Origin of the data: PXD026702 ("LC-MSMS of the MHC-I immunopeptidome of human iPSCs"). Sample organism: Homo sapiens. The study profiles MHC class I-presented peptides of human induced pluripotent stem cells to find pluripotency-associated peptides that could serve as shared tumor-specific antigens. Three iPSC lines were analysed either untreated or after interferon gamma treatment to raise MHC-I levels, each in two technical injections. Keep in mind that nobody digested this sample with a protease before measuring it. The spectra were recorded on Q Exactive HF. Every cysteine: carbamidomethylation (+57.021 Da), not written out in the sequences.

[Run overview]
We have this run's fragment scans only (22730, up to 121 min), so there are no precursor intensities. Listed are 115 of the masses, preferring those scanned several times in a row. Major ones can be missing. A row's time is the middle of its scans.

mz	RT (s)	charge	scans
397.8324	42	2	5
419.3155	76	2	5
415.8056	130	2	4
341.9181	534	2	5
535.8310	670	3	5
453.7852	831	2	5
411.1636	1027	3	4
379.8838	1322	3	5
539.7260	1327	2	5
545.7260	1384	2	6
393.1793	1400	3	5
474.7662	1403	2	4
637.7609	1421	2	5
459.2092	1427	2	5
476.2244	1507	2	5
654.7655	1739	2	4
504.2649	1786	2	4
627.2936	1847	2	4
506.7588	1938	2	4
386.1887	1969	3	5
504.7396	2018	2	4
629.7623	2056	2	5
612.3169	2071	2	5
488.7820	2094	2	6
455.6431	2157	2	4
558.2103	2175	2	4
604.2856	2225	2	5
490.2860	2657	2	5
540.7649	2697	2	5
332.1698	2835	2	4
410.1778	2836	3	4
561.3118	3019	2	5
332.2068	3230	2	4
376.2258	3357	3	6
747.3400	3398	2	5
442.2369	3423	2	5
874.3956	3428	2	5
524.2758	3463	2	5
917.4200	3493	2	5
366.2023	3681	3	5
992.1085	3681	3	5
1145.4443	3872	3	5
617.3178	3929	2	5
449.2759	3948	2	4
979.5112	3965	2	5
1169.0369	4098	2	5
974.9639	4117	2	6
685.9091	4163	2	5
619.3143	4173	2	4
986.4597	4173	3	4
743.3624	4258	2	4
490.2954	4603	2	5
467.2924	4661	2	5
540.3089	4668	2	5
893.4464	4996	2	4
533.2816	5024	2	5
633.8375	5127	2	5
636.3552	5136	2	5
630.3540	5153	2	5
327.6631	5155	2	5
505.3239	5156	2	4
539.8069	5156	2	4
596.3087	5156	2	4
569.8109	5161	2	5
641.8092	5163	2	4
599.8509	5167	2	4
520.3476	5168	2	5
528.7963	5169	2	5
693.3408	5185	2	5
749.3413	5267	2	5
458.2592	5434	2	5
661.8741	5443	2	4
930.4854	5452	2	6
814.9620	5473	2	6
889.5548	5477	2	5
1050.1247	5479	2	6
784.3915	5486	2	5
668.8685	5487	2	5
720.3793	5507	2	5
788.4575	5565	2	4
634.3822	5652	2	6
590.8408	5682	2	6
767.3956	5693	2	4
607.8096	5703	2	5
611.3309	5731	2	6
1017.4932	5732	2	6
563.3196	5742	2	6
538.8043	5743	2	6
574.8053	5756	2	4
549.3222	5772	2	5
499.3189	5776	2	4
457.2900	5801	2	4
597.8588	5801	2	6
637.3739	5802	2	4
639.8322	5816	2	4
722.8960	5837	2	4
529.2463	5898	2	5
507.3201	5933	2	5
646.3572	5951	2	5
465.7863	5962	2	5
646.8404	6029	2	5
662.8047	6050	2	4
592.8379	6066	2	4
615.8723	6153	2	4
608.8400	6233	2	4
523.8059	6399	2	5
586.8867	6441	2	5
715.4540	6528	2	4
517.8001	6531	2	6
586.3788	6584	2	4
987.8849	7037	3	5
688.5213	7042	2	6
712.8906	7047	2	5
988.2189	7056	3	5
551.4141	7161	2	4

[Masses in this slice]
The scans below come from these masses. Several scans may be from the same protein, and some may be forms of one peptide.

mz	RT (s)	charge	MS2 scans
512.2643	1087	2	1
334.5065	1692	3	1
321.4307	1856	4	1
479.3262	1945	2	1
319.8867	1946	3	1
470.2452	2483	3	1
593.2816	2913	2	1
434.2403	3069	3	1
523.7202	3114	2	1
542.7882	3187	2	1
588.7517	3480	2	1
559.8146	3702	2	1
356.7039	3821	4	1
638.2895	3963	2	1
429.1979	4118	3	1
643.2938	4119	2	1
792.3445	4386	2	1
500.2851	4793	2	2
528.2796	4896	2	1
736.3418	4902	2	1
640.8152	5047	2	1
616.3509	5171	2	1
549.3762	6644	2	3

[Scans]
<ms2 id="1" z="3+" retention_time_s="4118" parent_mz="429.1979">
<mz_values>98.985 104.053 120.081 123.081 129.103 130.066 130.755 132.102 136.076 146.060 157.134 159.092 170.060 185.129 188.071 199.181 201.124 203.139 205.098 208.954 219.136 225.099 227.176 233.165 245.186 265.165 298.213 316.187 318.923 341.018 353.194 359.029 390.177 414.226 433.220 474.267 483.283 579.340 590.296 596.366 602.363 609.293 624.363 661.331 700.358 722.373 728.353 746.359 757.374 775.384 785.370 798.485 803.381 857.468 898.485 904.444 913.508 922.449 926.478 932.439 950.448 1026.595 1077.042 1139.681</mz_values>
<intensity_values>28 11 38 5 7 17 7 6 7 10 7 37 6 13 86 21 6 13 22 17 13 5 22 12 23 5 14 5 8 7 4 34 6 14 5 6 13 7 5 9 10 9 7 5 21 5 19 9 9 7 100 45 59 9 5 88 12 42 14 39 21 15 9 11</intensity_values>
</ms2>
Peak identities: {"y1+ +W": 205.098, "b7+": 746.359, "b8+ +G": 803.381, "b9+ +F": 950.448, "b4-H2O+": 433.220, "b7-H2O+": 728.353, "b8-H2O+": 785.370, "b9-H2O+": 932.439, "a8+": 775.384, "a9+": 922.449, "M immonium": 104.053, "F immonium": 120.081, "W immonium": 159.092}
Putative peptide: EALHASHGFMW - 99%
Protein: NADH dehydrogenase [ubiquinone] 1 alpha subcomplex subunit 13 (NDUFA13, Q9P0J0)

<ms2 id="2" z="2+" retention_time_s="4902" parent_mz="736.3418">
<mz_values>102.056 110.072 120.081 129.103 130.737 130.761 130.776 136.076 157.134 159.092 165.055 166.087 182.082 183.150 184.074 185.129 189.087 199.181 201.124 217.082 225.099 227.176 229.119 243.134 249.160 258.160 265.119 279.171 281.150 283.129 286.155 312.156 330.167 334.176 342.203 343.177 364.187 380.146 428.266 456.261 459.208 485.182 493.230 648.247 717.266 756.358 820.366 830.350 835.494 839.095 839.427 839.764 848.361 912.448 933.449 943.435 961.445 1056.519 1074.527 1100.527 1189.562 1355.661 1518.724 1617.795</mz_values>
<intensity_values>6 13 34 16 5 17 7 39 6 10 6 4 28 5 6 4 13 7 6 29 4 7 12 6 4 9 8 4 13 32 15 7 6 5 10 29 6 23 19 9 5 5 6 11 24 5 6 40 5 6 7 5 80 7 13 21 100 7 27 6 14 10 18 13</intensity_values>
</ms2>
Peak identities: {"y1+ +Y": 182.082, "y2+ +T": 283.129, "b2+ +HS": 225.099, "b4+ +EM": 485.182, "b5+ +Y": 648.247, "b7+ +SL": 848.361, "b8+ +L": 961.445, "b9+ +I": 1074.527, "b10+ +D": 1189.562, "y2-H2O+": 265.119, "y3-H2O+": 380.146, "y4-H2O+": 493.230, "y9-H2O+": 1100.527, "b6-H2O+": 717.266, "b7-H2O+": 830.350, "b8-H2O+": 943.435, "b9-H2O+": 1056.519, "a7+": 820.366, "a8+": 933.449, "internal SE-CO": 189.087, "internal LL-CO": 199.181, "internal SL": 201.124, "internal SE": 217.082, "internal LL": 227.176, "internal ID": 229.119, "internal IDT-H2O": 312.156, "internal IDT": 330.167, "internal LID": 342.203, "internal YSL": 364.187, "E immonium": 102.056, "H immonium": 110.072, "Y immonium": 136.076}
Putative peptide: HSEMYSLLIDTY - 99%
Protein: Ribonucleoside-diphosphate reductase subunit M2 B (RRM2B, Q7LG56) (or a close relative)

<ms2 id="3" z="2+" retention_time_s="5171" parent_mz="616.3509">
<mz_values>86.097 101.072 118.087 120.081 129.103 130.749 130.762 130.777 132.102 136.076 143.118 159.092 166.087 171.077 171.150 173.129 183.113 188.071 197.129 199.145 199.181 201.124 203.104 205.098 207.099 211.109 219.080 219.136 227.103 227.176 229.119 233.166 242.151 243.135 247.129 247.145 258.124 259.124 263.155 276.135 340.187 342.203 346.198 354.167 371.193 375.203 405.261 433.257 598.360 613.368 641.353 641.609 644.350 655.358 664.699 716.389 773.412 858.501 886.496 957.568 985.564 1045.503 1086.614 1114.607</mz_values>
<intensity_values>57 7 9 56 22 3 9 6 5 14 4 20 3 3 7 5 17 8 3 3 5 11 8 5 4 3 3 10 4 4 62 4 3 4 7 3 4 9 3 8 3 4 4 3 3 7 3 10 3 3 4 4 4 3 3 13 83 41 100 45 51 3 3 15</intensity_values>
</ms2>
Peak identities: {"y1+ +V": 118.087, "y2+ +E": 247.129, "y3+ +V": 346.198, "b3+ +RLY": 433.257, "b5+ +PW": 716.389, "b6+ +G": 773.412, "b7+ +I": 886.496, "b8+ +V": 985.564, "b9+ +E": 1114.607, "y2-H2O+": 229.119, "a3+": 405.261, "a7+": 858.501, "a8+": 957.568, "a9+": 1086.614, "internal IVE": 342.203, "L/I immonium": 86.097, "Y immonium": 136.076, "W immonium": 159.092}
Putative peptide: RLYPWGIVEV - 90%
Protein: Septin-4 (SEPTIN4, O43236) (or a close relative)

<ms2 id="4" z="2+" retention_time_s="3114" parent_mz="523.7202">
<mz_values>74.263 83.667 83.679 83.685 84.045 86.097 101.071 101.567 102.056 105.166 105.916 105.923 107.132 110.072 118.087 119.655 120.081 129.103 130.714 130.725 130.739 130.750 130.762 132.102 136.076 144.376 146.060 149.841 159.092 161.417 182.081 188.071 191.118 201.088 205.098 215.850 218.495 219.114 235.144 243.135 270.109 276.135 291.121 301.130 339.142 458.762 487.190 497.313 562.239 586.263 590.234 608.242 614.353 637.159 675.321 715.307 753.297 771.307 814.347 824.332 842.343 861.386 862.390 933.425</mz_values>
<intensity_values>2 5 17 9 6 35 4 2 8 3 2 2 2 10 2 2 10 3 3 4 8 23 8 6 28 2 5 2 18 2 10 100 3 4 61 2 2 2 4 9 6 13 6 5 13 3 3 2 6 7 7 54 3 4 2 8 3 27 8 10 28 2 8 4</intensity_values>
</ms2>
Peak identities: {"y1+ +W": 205.098, "y2+ +A": 276.135, "b3+ +HSN": 339.142, "b6+ +PGD": 608.242, "b7+ +Y": 771.307, "b8+ +A": 842.343, "b6-H2O+": 590.234, "b7-H2O+": 753.297, "b8-H2O+": 824.332, "a8+": 814.347, "internal PGD": 270.109, "H immonium": 110.072, "Y immonium": 136.076, "W immonium": 159.092}
Putative peptide: HSNPGDYAW - 99%
Protein: E3 ubiquitin-protein ligase RNF115 (RNF115, Q9Y4L5)

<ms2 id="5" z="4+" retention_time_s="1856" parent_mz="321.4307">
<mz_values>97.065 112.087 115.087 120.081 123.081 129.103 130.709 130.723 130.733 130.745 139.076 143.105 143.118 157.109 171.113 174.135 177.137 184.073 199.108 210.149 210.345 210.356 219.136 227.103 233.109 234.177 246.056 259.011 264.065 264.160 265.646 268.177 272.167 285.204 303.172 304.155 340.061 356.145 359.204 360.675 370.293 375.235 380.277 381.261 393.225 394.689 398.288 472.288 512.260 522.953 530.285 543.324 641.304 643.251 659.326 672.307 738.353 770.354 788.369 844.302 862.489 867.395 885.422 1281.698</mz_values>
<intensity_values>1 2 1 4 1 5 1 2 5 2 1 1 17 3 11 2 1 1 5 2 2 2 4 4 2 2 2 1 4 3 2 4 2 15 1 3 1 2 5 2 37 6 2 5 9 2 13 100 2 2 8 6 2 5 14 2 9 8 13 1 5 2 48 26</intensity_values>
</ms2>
Peak identities: {"y3+ +ARF": 393.225, "y4+ +H": 530.285, "y4++": 265.646, "y5+ +E": 659.326, "y6+ +E": 788.369, "y6++": 394.689, "y7+ +P": 885.422, "b2+ +RK": 285.204, "b2++": 143.105, "b3+ +L": 398.288, "y6-H2O+": 770.354, "b2-NH3+": 268.177, "b3-H2O+": 380.277, "b3-NH3+": 381.261, "a3+": 370.293, "internal PE-CO": 199.108, "internal PE": 227.103, "internal PEE": 356.145, "R-NH3 immonium": 112.087, "F immonium": 120.081}
Putative peptide: RKLPEEHARF - 99%
Protein: Protein kinase C iota type (PRKCI, P41743) (or a close relative)

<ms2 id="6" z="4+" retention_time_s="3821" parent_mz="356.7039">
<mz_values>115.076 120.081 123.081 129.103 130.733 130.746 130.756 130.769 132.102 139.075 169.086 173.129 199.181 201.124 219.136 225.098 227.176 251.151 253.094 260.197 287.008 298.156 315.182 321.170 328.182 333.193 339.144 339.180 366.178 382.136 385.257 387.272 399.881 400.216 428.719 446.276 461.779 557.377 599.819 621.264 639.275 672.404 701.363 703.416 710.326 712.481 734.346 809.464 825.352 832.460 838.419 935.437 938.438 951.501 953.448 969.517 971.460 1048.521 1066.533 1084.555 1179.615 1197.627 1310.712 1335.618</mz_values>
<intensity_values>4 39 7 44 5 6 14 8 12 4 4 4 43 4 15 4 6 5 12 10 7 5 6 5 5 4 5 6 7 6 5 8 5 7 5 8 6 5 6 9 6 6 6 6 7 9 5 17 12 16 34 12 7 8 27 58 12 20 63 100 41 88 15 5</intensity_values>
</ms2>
Peak identities: {"y1+ +L": 132.102, "y2+ +K": 260.197, "y3+ +W": 446.276, "y5+ +KE": 703.416, "y6+ +E": 832.460, "y7+ +H": 969.517, "y9+ +LD": 1197.627, "y9+++": 399.881, "y10+ +L": 1310.712, "b2+ +IL": 227.176, "y7-H2O+": 951.501, "y8-H2O+": 1066.533, "y9-H2O+": 1179.615, "a2+": 199.181, "internal DH-CO": 225.098, "internal DH": 253.094, "internal WK": 315.182, "internal LDH": 366.178, "internal DHE": 382.136, "y9+++ 13C": 400.216}
Putative peptide: ILLDHEKEWKL - 99%
Protein: Arginine--tRNA ligase, cytoplasmic (RARS1, P54136)

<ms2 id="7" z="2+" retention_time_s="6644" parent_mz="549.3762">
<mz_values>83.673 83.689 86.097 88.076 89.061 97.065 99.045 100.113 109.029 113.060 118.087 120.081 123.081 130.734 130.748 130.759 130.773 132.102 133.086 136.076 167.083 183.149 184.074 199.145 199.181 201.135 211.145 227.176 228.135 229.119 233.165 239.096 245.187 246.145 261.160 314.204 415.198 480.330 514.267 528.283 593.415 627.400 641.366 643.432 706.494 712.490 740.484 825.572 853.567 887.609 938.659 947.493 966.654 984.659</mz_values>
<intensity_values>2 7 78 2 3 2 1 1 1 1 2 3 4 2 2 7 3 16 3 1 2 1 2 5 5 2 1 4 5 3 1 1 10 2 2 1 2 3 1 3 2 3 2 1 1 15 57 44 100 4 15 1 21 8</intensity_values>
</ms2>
Peak identities: {"y1+ +I": 132.102, "y2+ +I": 245.187, "y7+": 887.609, "y8+ +P": 984.659, "b2+ +LP": 211.145, "b4+ +LR": 480.330, "b5+ +L": 593.415, "b6+ +F": 740.484, "b7+ +L": 853.567, "b8+ +I": 966.654, "y2-H2O+": 227.176, "a2+": 183.149, "a6+": 712.490, "a7+": 825.572, "a8+": 938.659, "internal LF-CO": 233.165, "internal LF": 261.160, "internal PLRLF": 627.400, "L/I immonium": 86.097, "F immonium": 120.081}
Putative peptide: LPLRLFLII - 99%
Protein: Stearoyl-CoA desaturase (SCD, O00767)

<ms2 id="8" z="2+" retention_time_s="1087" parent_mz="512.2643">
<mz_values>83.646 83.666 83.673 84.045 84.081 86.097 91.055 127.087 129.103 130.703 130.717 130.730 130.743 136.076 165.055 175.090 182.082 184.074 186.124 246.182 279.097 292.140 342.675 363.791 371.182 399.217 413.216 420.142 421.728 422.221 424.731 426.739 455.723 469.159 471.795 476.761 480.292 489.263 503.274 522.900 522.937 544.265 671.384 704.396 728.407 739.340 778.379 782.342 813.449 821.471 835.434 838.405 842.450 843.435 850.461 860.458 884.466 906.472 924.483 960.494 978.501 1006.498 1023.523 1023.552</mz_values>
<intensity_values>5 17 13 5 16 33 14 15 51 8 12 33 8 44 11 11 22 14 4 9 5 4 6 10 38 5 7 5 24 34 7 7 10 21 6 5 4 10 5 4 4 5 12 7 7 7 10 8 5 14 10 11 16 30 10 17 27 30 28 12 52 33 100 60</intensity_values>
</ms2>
Peak identities: {"y1+ +Y": 182.082, "y7+": 782.342, "y8++ +K": 455.723, "b6+": 671.384, "b7+ +G": 728.407, "b8+ +N": 842.450, "b8++": 421.728, "y2-NH3+": 279.097, "b8-NH3++": 413.216, "precursor+": 1023.523, "K-NH3 immonium": 84.081, "L/I immonium": 86.097, "Y immonium": 136.076}
Putative peptide: IKRTGDGNY - 99%
Protein: Stearoyl-CoA desaturase (SCD, O00767)

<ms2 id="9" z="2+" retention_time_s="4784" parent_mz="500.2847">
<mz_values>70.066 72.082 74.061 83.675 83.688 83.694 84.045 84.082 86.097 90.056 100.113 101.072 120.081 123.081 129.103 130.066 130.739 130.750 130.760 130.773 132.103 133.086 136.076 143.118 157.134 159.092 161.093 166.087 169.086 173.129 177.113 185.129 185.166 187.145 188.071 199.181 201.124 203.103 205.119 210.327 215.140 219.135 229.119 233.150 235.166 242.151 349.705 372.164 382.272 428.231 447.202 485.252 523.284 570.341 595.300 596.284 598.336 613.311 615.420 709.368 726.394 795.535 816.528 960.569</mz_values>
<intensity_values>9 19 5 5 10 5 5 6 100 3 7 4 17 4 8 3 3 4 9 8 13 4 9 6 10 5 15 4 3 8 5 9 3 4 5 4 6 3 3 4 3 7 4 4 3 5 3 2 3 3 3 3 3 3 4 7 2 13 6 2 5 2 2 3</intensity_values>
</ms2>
Peak identities: {"y1+ +A": 90.056, "y2+ +A": 161.093, "b2+ +QL": 242.151, "b3+ +W": 428.231, "b5+ +QG": 613.311, "b6+ +I": 726.394, "b5-H2O+": 595.300, "b5-NH3+": 596.284, "b6-NH3+": 709.368, "a1+": 101.072, "internal LWQG": 485.252, "Q-NH3 immonium": 84.045, "L/I immonium": 86.097, "W immonium": 159.092}
Putative peptide: QLWQGIIAA - 95%
Protein: WD repeat-containing protein 54 (WDR54, Q9H977)

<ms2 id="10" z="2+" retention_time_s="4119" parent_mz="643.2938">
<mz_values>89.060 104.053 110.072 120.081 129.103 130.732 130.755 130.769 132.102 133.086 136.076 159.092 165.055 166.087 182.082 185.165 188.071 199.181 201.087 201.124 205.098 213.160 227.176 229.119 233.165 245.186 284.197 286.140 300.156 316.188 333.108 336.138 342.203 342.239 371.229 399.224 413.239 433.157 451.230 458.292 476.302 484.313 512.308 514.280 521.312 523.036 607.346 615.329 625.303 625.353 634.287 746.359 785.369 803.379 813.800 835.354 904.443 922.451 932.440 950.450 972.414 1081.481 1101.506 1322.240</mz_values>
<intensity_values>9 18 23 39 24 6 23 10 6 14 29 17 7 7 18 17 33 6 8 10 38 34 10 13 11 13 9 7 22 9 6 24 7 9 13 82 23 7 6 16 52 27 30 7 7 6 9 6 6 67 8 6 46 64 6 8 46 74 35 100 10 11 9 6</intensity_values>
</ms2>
Same neutral mass as scan 1, at another charge and at about the same time. Recurring here: that scan's b7+, b8+, b9+ and y1+.
Peak identities: {"y1+ +W": 205.098, "y2+ +M": 336.138, "y7+": 835.354, "y8+ +H": 972.414, "b2+ +EA": 201.087, "b4+ +LH": 451.230, "b7+ +ASH": 746.359, "b8+ +G": 803.379, "b9+ +F": 950.450, "b10+ +M": 1081.481, "b8-H2O+": 785.369, "b9-H2O+": 932.440, "a9+": 922.451, "precursor-H2O++": 634.287, "M immonium": 104.053, "H immonium": 110.072, "F immonium": 120.081, "W immonium": 159.092}
Putative peptide: EALHASHGFMW - 99%
Protein: NADH dehydrogenase [ubiquinone] 1 alpha subcomplex subunit 13 (NDUFA13, Q9P0J0)

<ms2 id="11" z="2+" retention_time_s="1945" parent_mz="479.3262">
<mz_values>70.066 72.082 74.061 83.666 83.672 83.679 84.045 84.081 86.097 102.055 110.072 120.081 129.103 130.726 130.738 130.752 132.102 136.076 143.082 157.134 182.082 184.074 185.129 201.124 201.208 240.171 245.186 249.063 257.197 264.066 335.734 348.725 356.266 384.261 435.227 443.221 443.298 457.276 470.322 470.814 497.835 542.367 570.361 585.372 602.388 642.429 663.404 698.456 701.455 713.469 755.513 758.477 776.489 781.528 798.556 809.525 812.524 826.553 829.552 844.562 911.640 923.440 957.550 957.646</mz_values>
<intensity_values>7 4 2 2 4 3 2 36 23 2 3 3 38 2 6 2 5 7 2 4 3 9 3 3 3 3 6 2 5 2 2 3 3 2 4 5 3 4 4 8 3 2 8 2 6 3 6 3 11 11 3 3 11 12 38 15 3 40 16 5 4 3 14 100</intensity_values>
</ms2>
Peak identities: {"y1+ +L": 132.102, "y2+ +I": 245.186, "y6+": 602.388, "y7+ +V": 701.455, "y8+ +K": 829.552, "b2+ +KK": 257.197, "b3+ +V": 356.266, "b4+ +S": 443.298, "b6+ +KA": 642.429, "b7+ +A": 713.469, "b8+ +I": 826.553, "y8-NH3+": 812.524, "b2-NH3+": 240.171, "b7-NH3++": 348.725, "b8-NH3+": 809.525, "a8+": 798.556, "precursor-H2O++": 470.322, "precursor-NH3++": 470.814, "precursor+": 957.646, "internal KAAI": 384.261, "V immonium": 72.082, "K-NH3 immonium": 84.081, "L/I immonium": 86.097}
Putative peptide: KKVSKAAIL - 99%
Protein: Stearoyl-CoA desaturase (SCD, O00767)

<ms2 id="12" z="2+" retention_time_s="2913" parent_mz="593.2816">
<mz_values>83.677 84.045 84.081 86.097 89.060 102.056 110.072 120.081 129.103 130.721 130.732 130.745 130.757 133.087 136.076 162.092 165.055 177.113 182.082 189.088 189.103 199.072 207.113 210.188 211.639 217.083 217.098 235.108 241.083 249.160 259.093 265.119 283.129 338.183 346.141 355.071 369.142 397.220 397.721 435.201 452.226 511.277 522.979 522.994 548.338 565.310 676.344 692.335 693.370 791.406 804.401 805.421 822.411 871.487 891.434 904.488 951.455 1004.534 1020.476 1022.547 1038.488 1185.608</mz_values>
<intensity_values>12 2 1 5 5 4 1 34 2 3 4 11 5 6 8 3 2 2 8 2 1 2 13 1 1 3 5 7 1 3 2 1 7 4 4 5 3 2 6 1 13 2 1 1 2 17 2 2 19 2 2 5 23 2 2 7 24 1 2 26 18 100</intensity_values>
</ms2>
Peak identities: {"y1+ +Y": 182.082, "y2+ +R": 338.183, "y3+ +N": 452.226, "y4+ +L": 565.310, "y5+ +Q": 693.370, "y6+ +E": 822.411, "y7+ +E": 951.455, "y8+ +S": 1038.488, "b2+ +FS": 235.108, "y3-NH3+": 435.201, "y5-NH3+": 676.344, "y6-H2O+": 804.401, "y8-H2O+": 1020.476, "b2-H2O+": 217.098, "b3-H2O+": 346.141, "a2+": 207.113, "internal SE-CO": 189.088, "internal SE-H2O": 199.072, "internal SE": 217.083, "internal EE-H2O": 241.083, "internal EE": 259.093, "E-H2O immonium": 84.045, "L/I immonium": 86.097, "E immonium": 102.056, "F immonium": 120.081, "Y immonium": 136.076}
Putative peptide: FSEEQLNRY - 99%
Protein: Transcription initiation factor TFIID subunit 11 (TAF11, Q15544)

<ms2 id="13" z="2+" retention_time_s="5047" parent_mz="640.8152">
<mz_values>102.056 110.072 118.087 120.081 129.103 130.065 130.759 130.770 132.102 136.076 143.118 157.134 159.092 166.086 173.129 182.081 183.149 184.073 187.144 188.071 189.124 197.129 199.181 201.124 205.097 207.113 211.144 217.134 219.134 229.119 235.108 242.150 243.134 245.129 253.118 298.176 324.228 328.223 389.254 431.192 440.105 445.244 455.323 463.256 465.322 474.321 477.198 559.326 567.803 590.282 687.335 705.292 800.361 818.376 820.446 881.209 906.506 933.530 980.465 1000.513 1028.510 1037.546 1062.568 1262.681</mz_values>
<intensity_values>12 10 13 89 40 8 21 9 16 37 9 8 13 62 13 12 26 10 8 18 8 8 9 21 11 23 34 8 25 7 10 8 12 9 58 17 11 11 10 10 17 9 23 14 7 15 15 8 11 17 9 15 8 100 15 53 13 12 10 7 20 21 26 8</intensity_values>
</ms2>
Peak identities: {"y1+ +F": 166.086, "y2+ +S": 253.118, "y4+ +PL": 463.256, "b2+ +IP": 211.144, "b5+ +YSE": 590.282, "b6+ +P": 687.335, "b7+ +M": 818.376, "b9+ +PL": 1028.510, "y2-H2O+": 235.108, "y4-H2O+": 445.244, "b7-H2O+": 800.361, "a2+": 183.149, "a9+": 1000.513, "internal LS-CO": 173.129, "internal LS": 201.124, "internal PLS": 298.176, "internal PYSE": 477.198, "internal PYSEPM": 705.292, "E immonium": 102.056, "F immonium": 120.081, "Y immonium": 136.076}
Putative peptide: IPYSEPMPLSF - 99%
Protein: Activating signal cointegrator 1 complex subunit 3 (ASCC3, Q8N3C0)

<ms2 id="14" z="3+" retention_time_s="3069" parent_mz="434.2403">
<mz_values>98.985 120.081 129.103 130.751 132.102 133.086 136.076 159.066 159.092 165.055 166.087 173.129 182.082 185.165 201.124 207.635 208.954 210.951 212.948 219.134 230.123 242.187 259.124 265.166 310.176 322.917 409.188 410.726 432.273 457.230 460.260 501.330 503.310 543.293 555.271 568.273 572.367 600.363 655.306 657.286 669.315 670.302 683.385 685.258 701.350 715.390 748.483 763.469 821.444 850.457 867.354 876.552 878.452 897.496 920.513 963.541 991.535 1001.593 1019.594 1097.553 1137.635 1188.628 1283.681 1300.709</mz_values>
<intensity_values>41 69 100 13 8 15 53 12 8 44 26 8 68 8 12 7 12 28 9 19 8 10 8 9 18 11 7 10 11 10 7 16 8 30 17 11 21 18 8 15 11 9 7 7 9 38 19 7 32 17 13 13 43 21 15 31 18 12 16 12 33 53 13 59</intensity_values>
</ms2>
Peak identities: {"y1+ +Y": 182.082, "y2+ +K": 310.176, "y5+ +DYI": 701.350, "b3+ +RKF": 432.273, "b4++ +P": 265.166, "b5+ +A": 600.363, "b6+ +D": 715.390, "b7+ +Y": 878.452, "b8+ +I": 991.535, "b3-H2O++": 207.635, "a5+": 572.367, "a7+": 850.457, "a8+": 963.541, "precursor+": 1300.709, "F immonium": 120.081, "Y immonium": 136.076}
Putative peptide: RKFPADYIKY - 98%
Protein: Probable helicase senataxin (SETX, Q7Z333)

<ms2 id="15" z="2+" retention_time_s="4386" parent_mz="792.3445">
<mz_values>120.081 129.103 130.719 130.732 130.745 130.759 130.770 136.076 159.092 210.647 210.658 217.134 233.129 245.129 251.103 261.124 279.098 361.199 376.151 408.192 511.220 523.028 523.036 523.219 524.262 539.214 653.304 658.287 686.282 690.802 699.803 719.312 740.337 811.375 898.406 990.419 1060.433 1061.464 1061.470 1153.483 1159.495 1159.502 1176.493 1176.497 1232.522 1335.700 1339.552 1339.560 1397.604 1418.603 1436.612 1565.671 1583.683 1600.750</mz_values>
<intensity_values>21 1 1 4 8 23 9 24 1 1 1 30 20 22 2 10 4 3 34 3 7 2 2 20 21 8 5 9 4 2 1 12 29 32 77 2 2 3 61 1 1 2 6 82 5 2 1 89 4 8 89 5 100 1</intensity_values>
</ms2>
Peak identities: {"y2+ +RW": 361.199, "y3+ +Y": 524.262, "y4+ +E": 653.304, "y5+ +S": 740.337, "y6+ +A": 811.375, "y7+ +S": 898.406, "y8+ +Y": 1061.470, "y9+ +D": 1176.497, "y10+ +Y": 1339.560, "y11+ +P": 1436.612, "b2+ +FP": 245.129, "b3+ +Y": 408.192, "b4+ +D": 523.219, "b5+ +Y": 686.282, "b9+": 1060.433, "y11-H2O+": 1418.603, "a2+": 217.134, "a5+": 658.287, "precursor+": 1583.683, "internal PY-CO": 233.129, "internal YS": 251.103, "internal PY": 261.124, "internal YD": 279.098, "internal PYD": 376.151, "internal PYDY": 539.214, "F immonium": 120.081, "Y immonium": 136.076, "W immonium": 159.092}
Putative peptide: FPYDYSASEYRW - 99%
Protein: Stearoyl-CoA desaturase (SCD, O00767)

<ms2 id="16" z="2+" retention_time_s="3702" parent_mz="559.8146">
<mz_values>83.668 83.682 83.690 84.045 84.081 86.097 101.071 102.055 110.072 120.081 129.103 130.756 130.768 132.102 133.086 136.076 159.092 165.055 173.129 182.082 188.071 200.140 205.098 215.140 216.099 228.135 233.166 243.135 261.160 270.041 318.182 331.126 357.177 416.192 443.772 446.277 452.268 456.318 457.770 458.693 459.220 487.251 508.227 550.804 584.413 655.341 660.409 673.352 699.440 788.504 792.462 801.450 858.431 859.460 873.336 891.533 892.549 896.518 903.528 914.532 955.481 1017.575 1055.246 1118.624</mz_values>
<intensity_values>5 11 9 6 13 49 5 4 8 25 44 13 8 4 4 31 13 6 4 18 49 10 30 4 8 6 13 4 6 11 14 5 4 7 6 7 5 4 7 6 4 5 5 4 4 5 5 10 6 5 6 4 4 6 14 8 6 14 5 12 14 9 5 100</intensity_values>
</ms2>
Peak identities: {"y1+ +W": 205.098, "y2+ +L": 318.182, "y3+ +K": 446.277, "y5+ +TI": 660.409, "y6+ +K": 788.504, "y7+ +D": 903.528, "y7++": 452.268, "y8+ +N": 1017.575, "b2+ +TN": 216.099, "b3+ +D": 331.126, "b4+ +K": 459.220, "b6+ +TI": 673.352, "b7+ +K": 801.450, "b8+ +L": 914.532, "b8++": 457.770, "b6-H2O+": 655.341, "b8-H2O+": 896.518, "precursor-H2O++": 550.804, "precursor+": 1118.624, "internal TIKL": 456.318, "K-NH3 immonium": 84.081, "L/I immonium": 86.097, "W immonium": 159.092}
Putative peptide: TNDKTIKLW - 99%
Protein: Serine/threonine-protein phosphatase 2A 55 kDa regulatory subunit B alpha isoform (PPP2R2A, P63151) (or a close relative)

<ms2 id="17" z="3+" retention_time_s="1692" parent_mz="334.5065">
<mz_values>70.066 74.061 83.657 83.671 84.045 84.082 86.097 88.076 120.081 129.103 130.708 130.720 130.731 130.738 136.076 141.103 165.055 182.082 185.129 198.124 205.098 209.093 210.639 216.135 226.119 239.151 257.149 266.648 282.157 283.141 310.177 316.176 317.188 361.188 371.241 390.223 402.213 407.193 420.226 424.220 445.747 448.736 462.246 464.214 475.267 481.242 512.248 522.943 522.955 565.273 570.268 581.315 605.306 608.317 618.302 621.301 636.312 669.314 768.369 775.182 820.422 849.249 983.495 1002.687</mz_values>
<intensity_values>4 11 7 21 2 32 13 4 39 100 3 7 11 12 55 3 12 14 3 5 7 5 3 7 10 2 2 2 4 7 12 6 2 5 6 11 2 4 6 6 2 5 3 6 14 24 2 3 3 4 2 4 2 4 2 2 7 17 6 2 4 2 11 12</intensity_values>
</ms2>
Peak identities: {"y1+ +Y": 182.082, "y2+ +K": 310.177, "y3+ +N": 424.220, "y4+ +G": 481.242, "b2+ +SK": 216.135, "b4+ +FG": 420.226, "y3-NH3+": 407.193, "y4-NH3+": 464.214, "y6-H2O+": 621.301, "y7-H2O+": 768.369, "y8-H2O++": 448.736, "b2-H2O+": 198.124, "b4-H2O+": 402.213, "T immonium": 74.061, "K-NH3 immonium": 84.082, "F immonium": 120.081, "Y immonium": 136.076}
Putative peptide: SKFGTGNKY - 98%
Protein: Insulin-degrading enzyme (IDE, P14735)

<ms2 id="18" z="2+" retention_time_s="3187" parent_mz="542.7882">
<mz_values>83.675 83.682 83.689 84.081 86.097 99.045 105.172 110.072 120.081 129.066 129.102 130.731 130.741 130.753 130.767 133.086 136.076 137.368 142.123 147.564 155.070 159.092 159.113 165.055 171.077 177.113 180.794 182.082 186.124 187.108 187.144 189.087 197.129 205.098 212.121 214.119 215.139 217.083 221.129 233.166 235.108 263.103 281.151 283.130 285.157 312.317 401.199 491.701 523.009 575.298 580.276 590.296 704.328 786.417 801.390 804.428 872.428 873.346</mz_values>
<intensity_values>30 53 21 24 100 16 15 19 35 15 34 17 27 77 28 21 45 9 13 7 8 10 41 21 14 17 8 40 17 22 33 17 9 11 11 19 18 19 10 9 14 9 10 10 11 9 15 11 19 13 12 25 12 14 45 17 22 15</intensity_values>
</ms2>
Peak identities: no assignments
Putative peptide: no peptide assigned

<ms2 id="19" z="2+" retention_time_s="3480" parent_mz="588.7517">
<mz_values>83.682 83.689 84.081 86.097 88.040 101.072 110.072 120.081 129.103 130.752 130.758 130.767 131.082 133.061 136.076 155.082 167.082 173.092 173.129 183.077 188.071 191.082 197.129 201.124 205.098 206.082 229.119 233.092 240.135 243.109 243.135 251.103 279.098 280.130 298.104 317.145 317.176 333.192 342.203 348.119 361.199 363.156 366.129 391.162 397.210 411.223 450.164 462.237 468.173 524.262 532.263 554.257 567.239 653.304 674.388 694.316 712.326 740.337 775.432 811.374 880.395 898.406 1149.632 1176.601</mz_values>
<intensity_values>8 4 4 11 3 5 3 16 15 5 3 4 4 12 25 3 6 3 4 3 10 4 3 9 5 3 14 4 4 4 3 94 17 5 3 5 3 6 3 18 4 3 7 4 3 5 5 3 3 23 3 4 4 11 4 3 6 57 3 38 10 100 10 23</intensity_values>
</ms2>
Compared with scan 15, this peptide measures about 407.19 Da lighter. Shared peaks include that scan's y2+, y3+, y4+, y5+, y6+ and y7+. Moved by the same mass: scan 15's b5+ to 279.098 (b2+ here).
Peak identities: {"y1+ +W": 205.098, "y2+ +R": 361.199, "y3+ +Y": 524.262, "y4+ +E": 653.304, "y5+ +S": 740.337, "y6+ +A": 811.374, "y7+ +S": 898.406, "b2+ +DY": 279.098, "b3+ +S": 366.129, "y7-H2O+": 880.395, "b3-H2O+": 348.119, "a1+": 88.040, "a2+": 251.103, "Y immonium": 136.076}
Putative peptide: DYSASEYRW - 99%
Protein: Stearoyl-CoA desaturase (SCD, O00767)

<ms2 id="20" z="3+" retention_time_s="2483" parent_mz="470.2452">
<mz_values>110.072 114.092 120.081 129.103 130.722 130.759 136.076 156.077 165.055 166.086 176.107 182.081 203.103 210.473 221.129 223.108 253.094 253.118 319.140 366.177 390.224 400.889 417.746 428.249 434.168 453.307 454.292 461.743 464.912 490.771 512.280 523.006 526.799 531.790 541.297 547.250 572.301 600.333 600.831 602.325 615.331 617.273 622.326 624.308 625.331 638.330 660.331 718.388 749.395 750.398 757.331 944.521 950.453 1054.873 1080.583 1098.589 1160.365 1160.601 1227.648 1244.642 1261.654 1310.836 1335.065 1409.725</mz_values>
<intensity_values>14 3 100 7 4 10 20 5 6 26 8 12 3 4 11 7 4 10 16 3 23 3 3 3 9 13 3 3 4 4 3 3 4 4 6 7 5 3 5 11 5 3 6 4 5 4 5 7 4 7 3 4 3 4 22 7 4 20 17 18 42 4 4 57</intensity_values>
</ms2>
Peak identities: {"y1+ +Y": 182.081, "y2+ +H": 319.140, "y3+ +D": 434.168, "y4+ +I": 547.250, "y5+ +L": 660.331, "y9+": 1160.601, "y10+ +T": 1261.654, "b6+": 749.395, "b10+": 1227.648, "y10-H2O++": 622.326, "a2+": 221.129, "internal DH": 253.094, "internal IDH": 366.177, "H immonium": 110.072, "F immonium": 120.081, "Y immonium": 136.076}
Putative peptide: FTERSKLIDHY - 99%
Protein: Zinc finger protein 746 (ZNF746, Q6NUN9)

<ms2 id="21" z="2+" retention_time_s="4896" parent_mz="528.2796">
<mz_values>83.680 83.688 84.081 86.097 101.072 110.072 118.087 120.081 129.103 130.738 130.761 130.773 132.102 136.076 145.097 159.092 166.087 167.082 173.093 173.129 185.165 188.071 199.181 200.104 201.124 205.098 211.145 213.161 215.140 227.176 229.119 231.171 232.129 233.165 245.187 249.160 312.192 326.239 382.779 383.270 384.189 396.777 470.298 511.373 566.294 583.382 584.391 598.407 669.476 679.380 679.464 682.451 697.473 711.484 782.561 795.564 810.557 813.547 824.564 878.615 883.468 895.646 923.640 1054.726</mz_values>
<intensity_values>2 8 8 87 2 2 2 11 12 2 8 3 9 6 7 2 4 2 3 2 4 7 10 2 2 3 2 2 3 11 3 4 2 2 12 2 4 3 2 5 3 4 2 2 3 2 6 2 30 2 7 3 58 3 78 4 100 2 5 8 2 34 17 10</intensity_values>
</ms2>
Peak identities: {"y1+ +W": 205.098, "y7+": 883.468, "b2+ +TA": 173.093, "a2+": 145.097, "L/I immonium": 86.097, "H immonium": 110.072, "W immonium": 159.092}
Putative peptide: TADISHLLW - 25%; or something unlisted - 75%
Protein: Puratrophin-1 (PLEKHG4, Q58EX7), if the peptide is right

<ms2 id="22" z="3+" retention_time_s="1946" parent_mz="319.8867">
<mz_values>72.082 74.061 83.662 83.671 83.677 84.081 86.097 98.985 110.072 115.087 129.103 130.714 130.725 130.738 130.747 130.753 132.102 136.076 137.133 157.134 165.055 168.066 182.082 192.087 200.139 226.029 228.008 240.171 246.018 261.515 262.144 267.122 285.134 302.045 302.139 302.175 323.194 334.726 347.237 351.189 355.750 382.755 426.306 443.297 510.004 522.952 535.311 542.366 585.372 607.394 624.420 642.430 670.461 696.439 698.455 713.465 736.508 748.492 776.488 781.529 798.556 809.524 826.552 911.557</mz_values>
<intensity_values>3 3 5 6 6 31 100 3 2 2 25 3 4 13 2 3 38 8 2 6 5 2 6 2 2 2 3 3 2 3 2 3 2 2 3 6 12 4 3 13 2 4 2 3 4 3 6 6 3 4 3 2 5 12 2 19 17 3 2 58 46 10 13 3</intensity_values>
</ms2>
The same neutral mass as scan 11, in a different charge state and at about the same time. The peaks in common include that scan's b4+, b6+, b7+, b8+ and y1+.
Peak identities: {"y1+ +L": 132.102, "b2++ +KK": 129.103, "b4+ +VS": 443.297, "b6+ +KA": 642.430, "b7+ +A": 713.465, "b8+ +I": 826.552, "b2-NH3+": 240.171, "b6-H2O+": 624.420, "b7-NH3+": 696.439, "b8-NH3+": 809.524, "a8+": 798.556, "V immonium": 72.082, "K-NH3 immonium": 84.081, "L/I immonium": 86.097}
Putative peptide: KKVSKAAIL - 85%; or KKKKEAII - 10%
More than one sequence is compatible with the scan.
Protein: Stearoyl-CoA desaturase (SCD, O00767)

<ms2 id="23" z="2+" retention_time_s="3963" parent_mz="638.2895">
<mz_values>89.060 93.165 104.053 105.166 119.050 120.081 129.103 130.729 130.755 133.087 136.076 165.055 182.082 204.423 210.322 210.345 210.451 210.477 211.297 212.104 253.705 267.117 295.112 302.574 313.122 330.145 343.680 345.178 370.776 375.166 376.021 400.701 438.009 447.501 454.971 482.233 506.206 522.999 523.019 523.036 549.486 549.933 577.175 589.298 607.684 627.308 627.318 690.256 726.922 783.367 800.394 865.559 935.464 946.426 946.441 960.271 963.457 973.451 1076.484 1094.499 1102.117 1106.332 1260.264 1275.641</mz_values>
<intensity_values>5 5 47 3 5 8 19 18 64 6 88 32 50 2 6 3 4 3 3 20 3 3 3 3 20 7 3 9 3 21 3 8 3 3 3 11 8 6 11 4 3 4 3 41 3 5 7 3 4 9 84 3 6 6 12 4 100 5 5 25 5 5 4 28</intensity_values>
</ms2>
Peak identities: {"y1+ +Y": 182.082, "y2+ +M": 313.122, "y6+": 783.367, "y7+ +Y": 946.441, "b3+ +QSN": 330.145, "b8+": 963.457, "b8++": 482.233, "b9+ +M": 1094.499, "y2-H2O+": 295.112, "b8-NH3+": 946.426, "b9-H2O+": 1076.484, "a8+": 935.464, "M immonium": 104.053, "Y immonium": 136.076}
Putative peptide: QSNYNEKVMY - 65%; or something unlisted - 35%
Protein: Ubiquitin carboxyl-terminal hydrolase MINDY-3 (MINDY3, Q9H8M7), if the peptide is right

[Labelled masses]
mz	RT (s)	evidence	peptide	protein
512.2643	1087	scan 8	IKRTGDGNY	SCD
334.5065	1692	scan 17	SKFGTGNKY	IDE
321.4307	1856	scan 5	RKLPEEHARF	PRKCI (or a close relative)
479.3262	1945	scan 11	KKVSKAAIL	SCD
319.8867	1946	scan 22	KKVSKAAIL	SCD
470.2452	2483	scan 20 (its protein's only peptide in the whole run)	FTERSKLIDHY	ZNF746 (rests on one peptide)
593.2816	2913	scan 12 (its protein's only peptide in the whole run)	FSEEQLNRY	TAF11 (rests on one peptide)
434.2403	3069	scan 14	RKFPADYIKY	SETX
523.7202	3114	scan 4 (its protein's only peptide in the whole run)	HSNPGDYAW	RNF115 (rests on one peptide)
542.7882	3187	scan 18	unlabelled	-
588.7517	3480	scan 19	DYSASEYRW	SCD
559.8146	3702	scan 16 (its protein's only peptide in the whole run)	TNDKTIKLW	PPP2R2A (or a close relative) (rests on one peptide)
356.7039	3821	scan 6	ILLDHEKEWKL	RARS1
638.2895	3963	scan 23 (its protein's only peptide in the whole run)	QSNYNEKVMY (uncertain)	MINDY3, if the peptide is right (rests on one peptide)
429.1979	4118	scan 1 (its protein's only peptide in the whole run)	EALHASHGFMW	NDUFA13 (rests on one peptide)
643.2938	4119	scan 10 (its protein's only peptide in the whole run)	EALHASHGFMW	NDUFA13 (rests on one peptide)
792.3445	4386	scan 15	FPYDYSASEYRW	SCD
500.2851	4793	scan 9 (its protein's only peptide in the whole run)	QLWQGIIAA	WDR54 (rests on one peptide)
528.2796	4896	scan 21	TADISHLLW (only a guess)	PLEKHG4, if the peptide is right
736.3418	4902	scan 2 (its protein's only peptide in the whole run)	HSEMYSLLIDTY	RRM2B (or a close relative) (rests on one peptide)
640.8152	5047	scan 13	IPYSEPMPLSF	ASCC3
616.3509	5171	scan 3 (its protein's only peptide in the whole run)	RLYPWGIVEV	SEPTIN4 (or a close relative) (rests on one peptide)
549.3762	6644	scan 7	LPLRLFLII	SCD

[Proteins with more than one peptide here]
- Scans 7, 8, 11, 15, 19 and 22: 5 peptides of Stearoyl-CoA desaturase (SCD, O00767). These scans cover residues 132-140, 304-315, 337-345 and 348-356 of its 359 residues.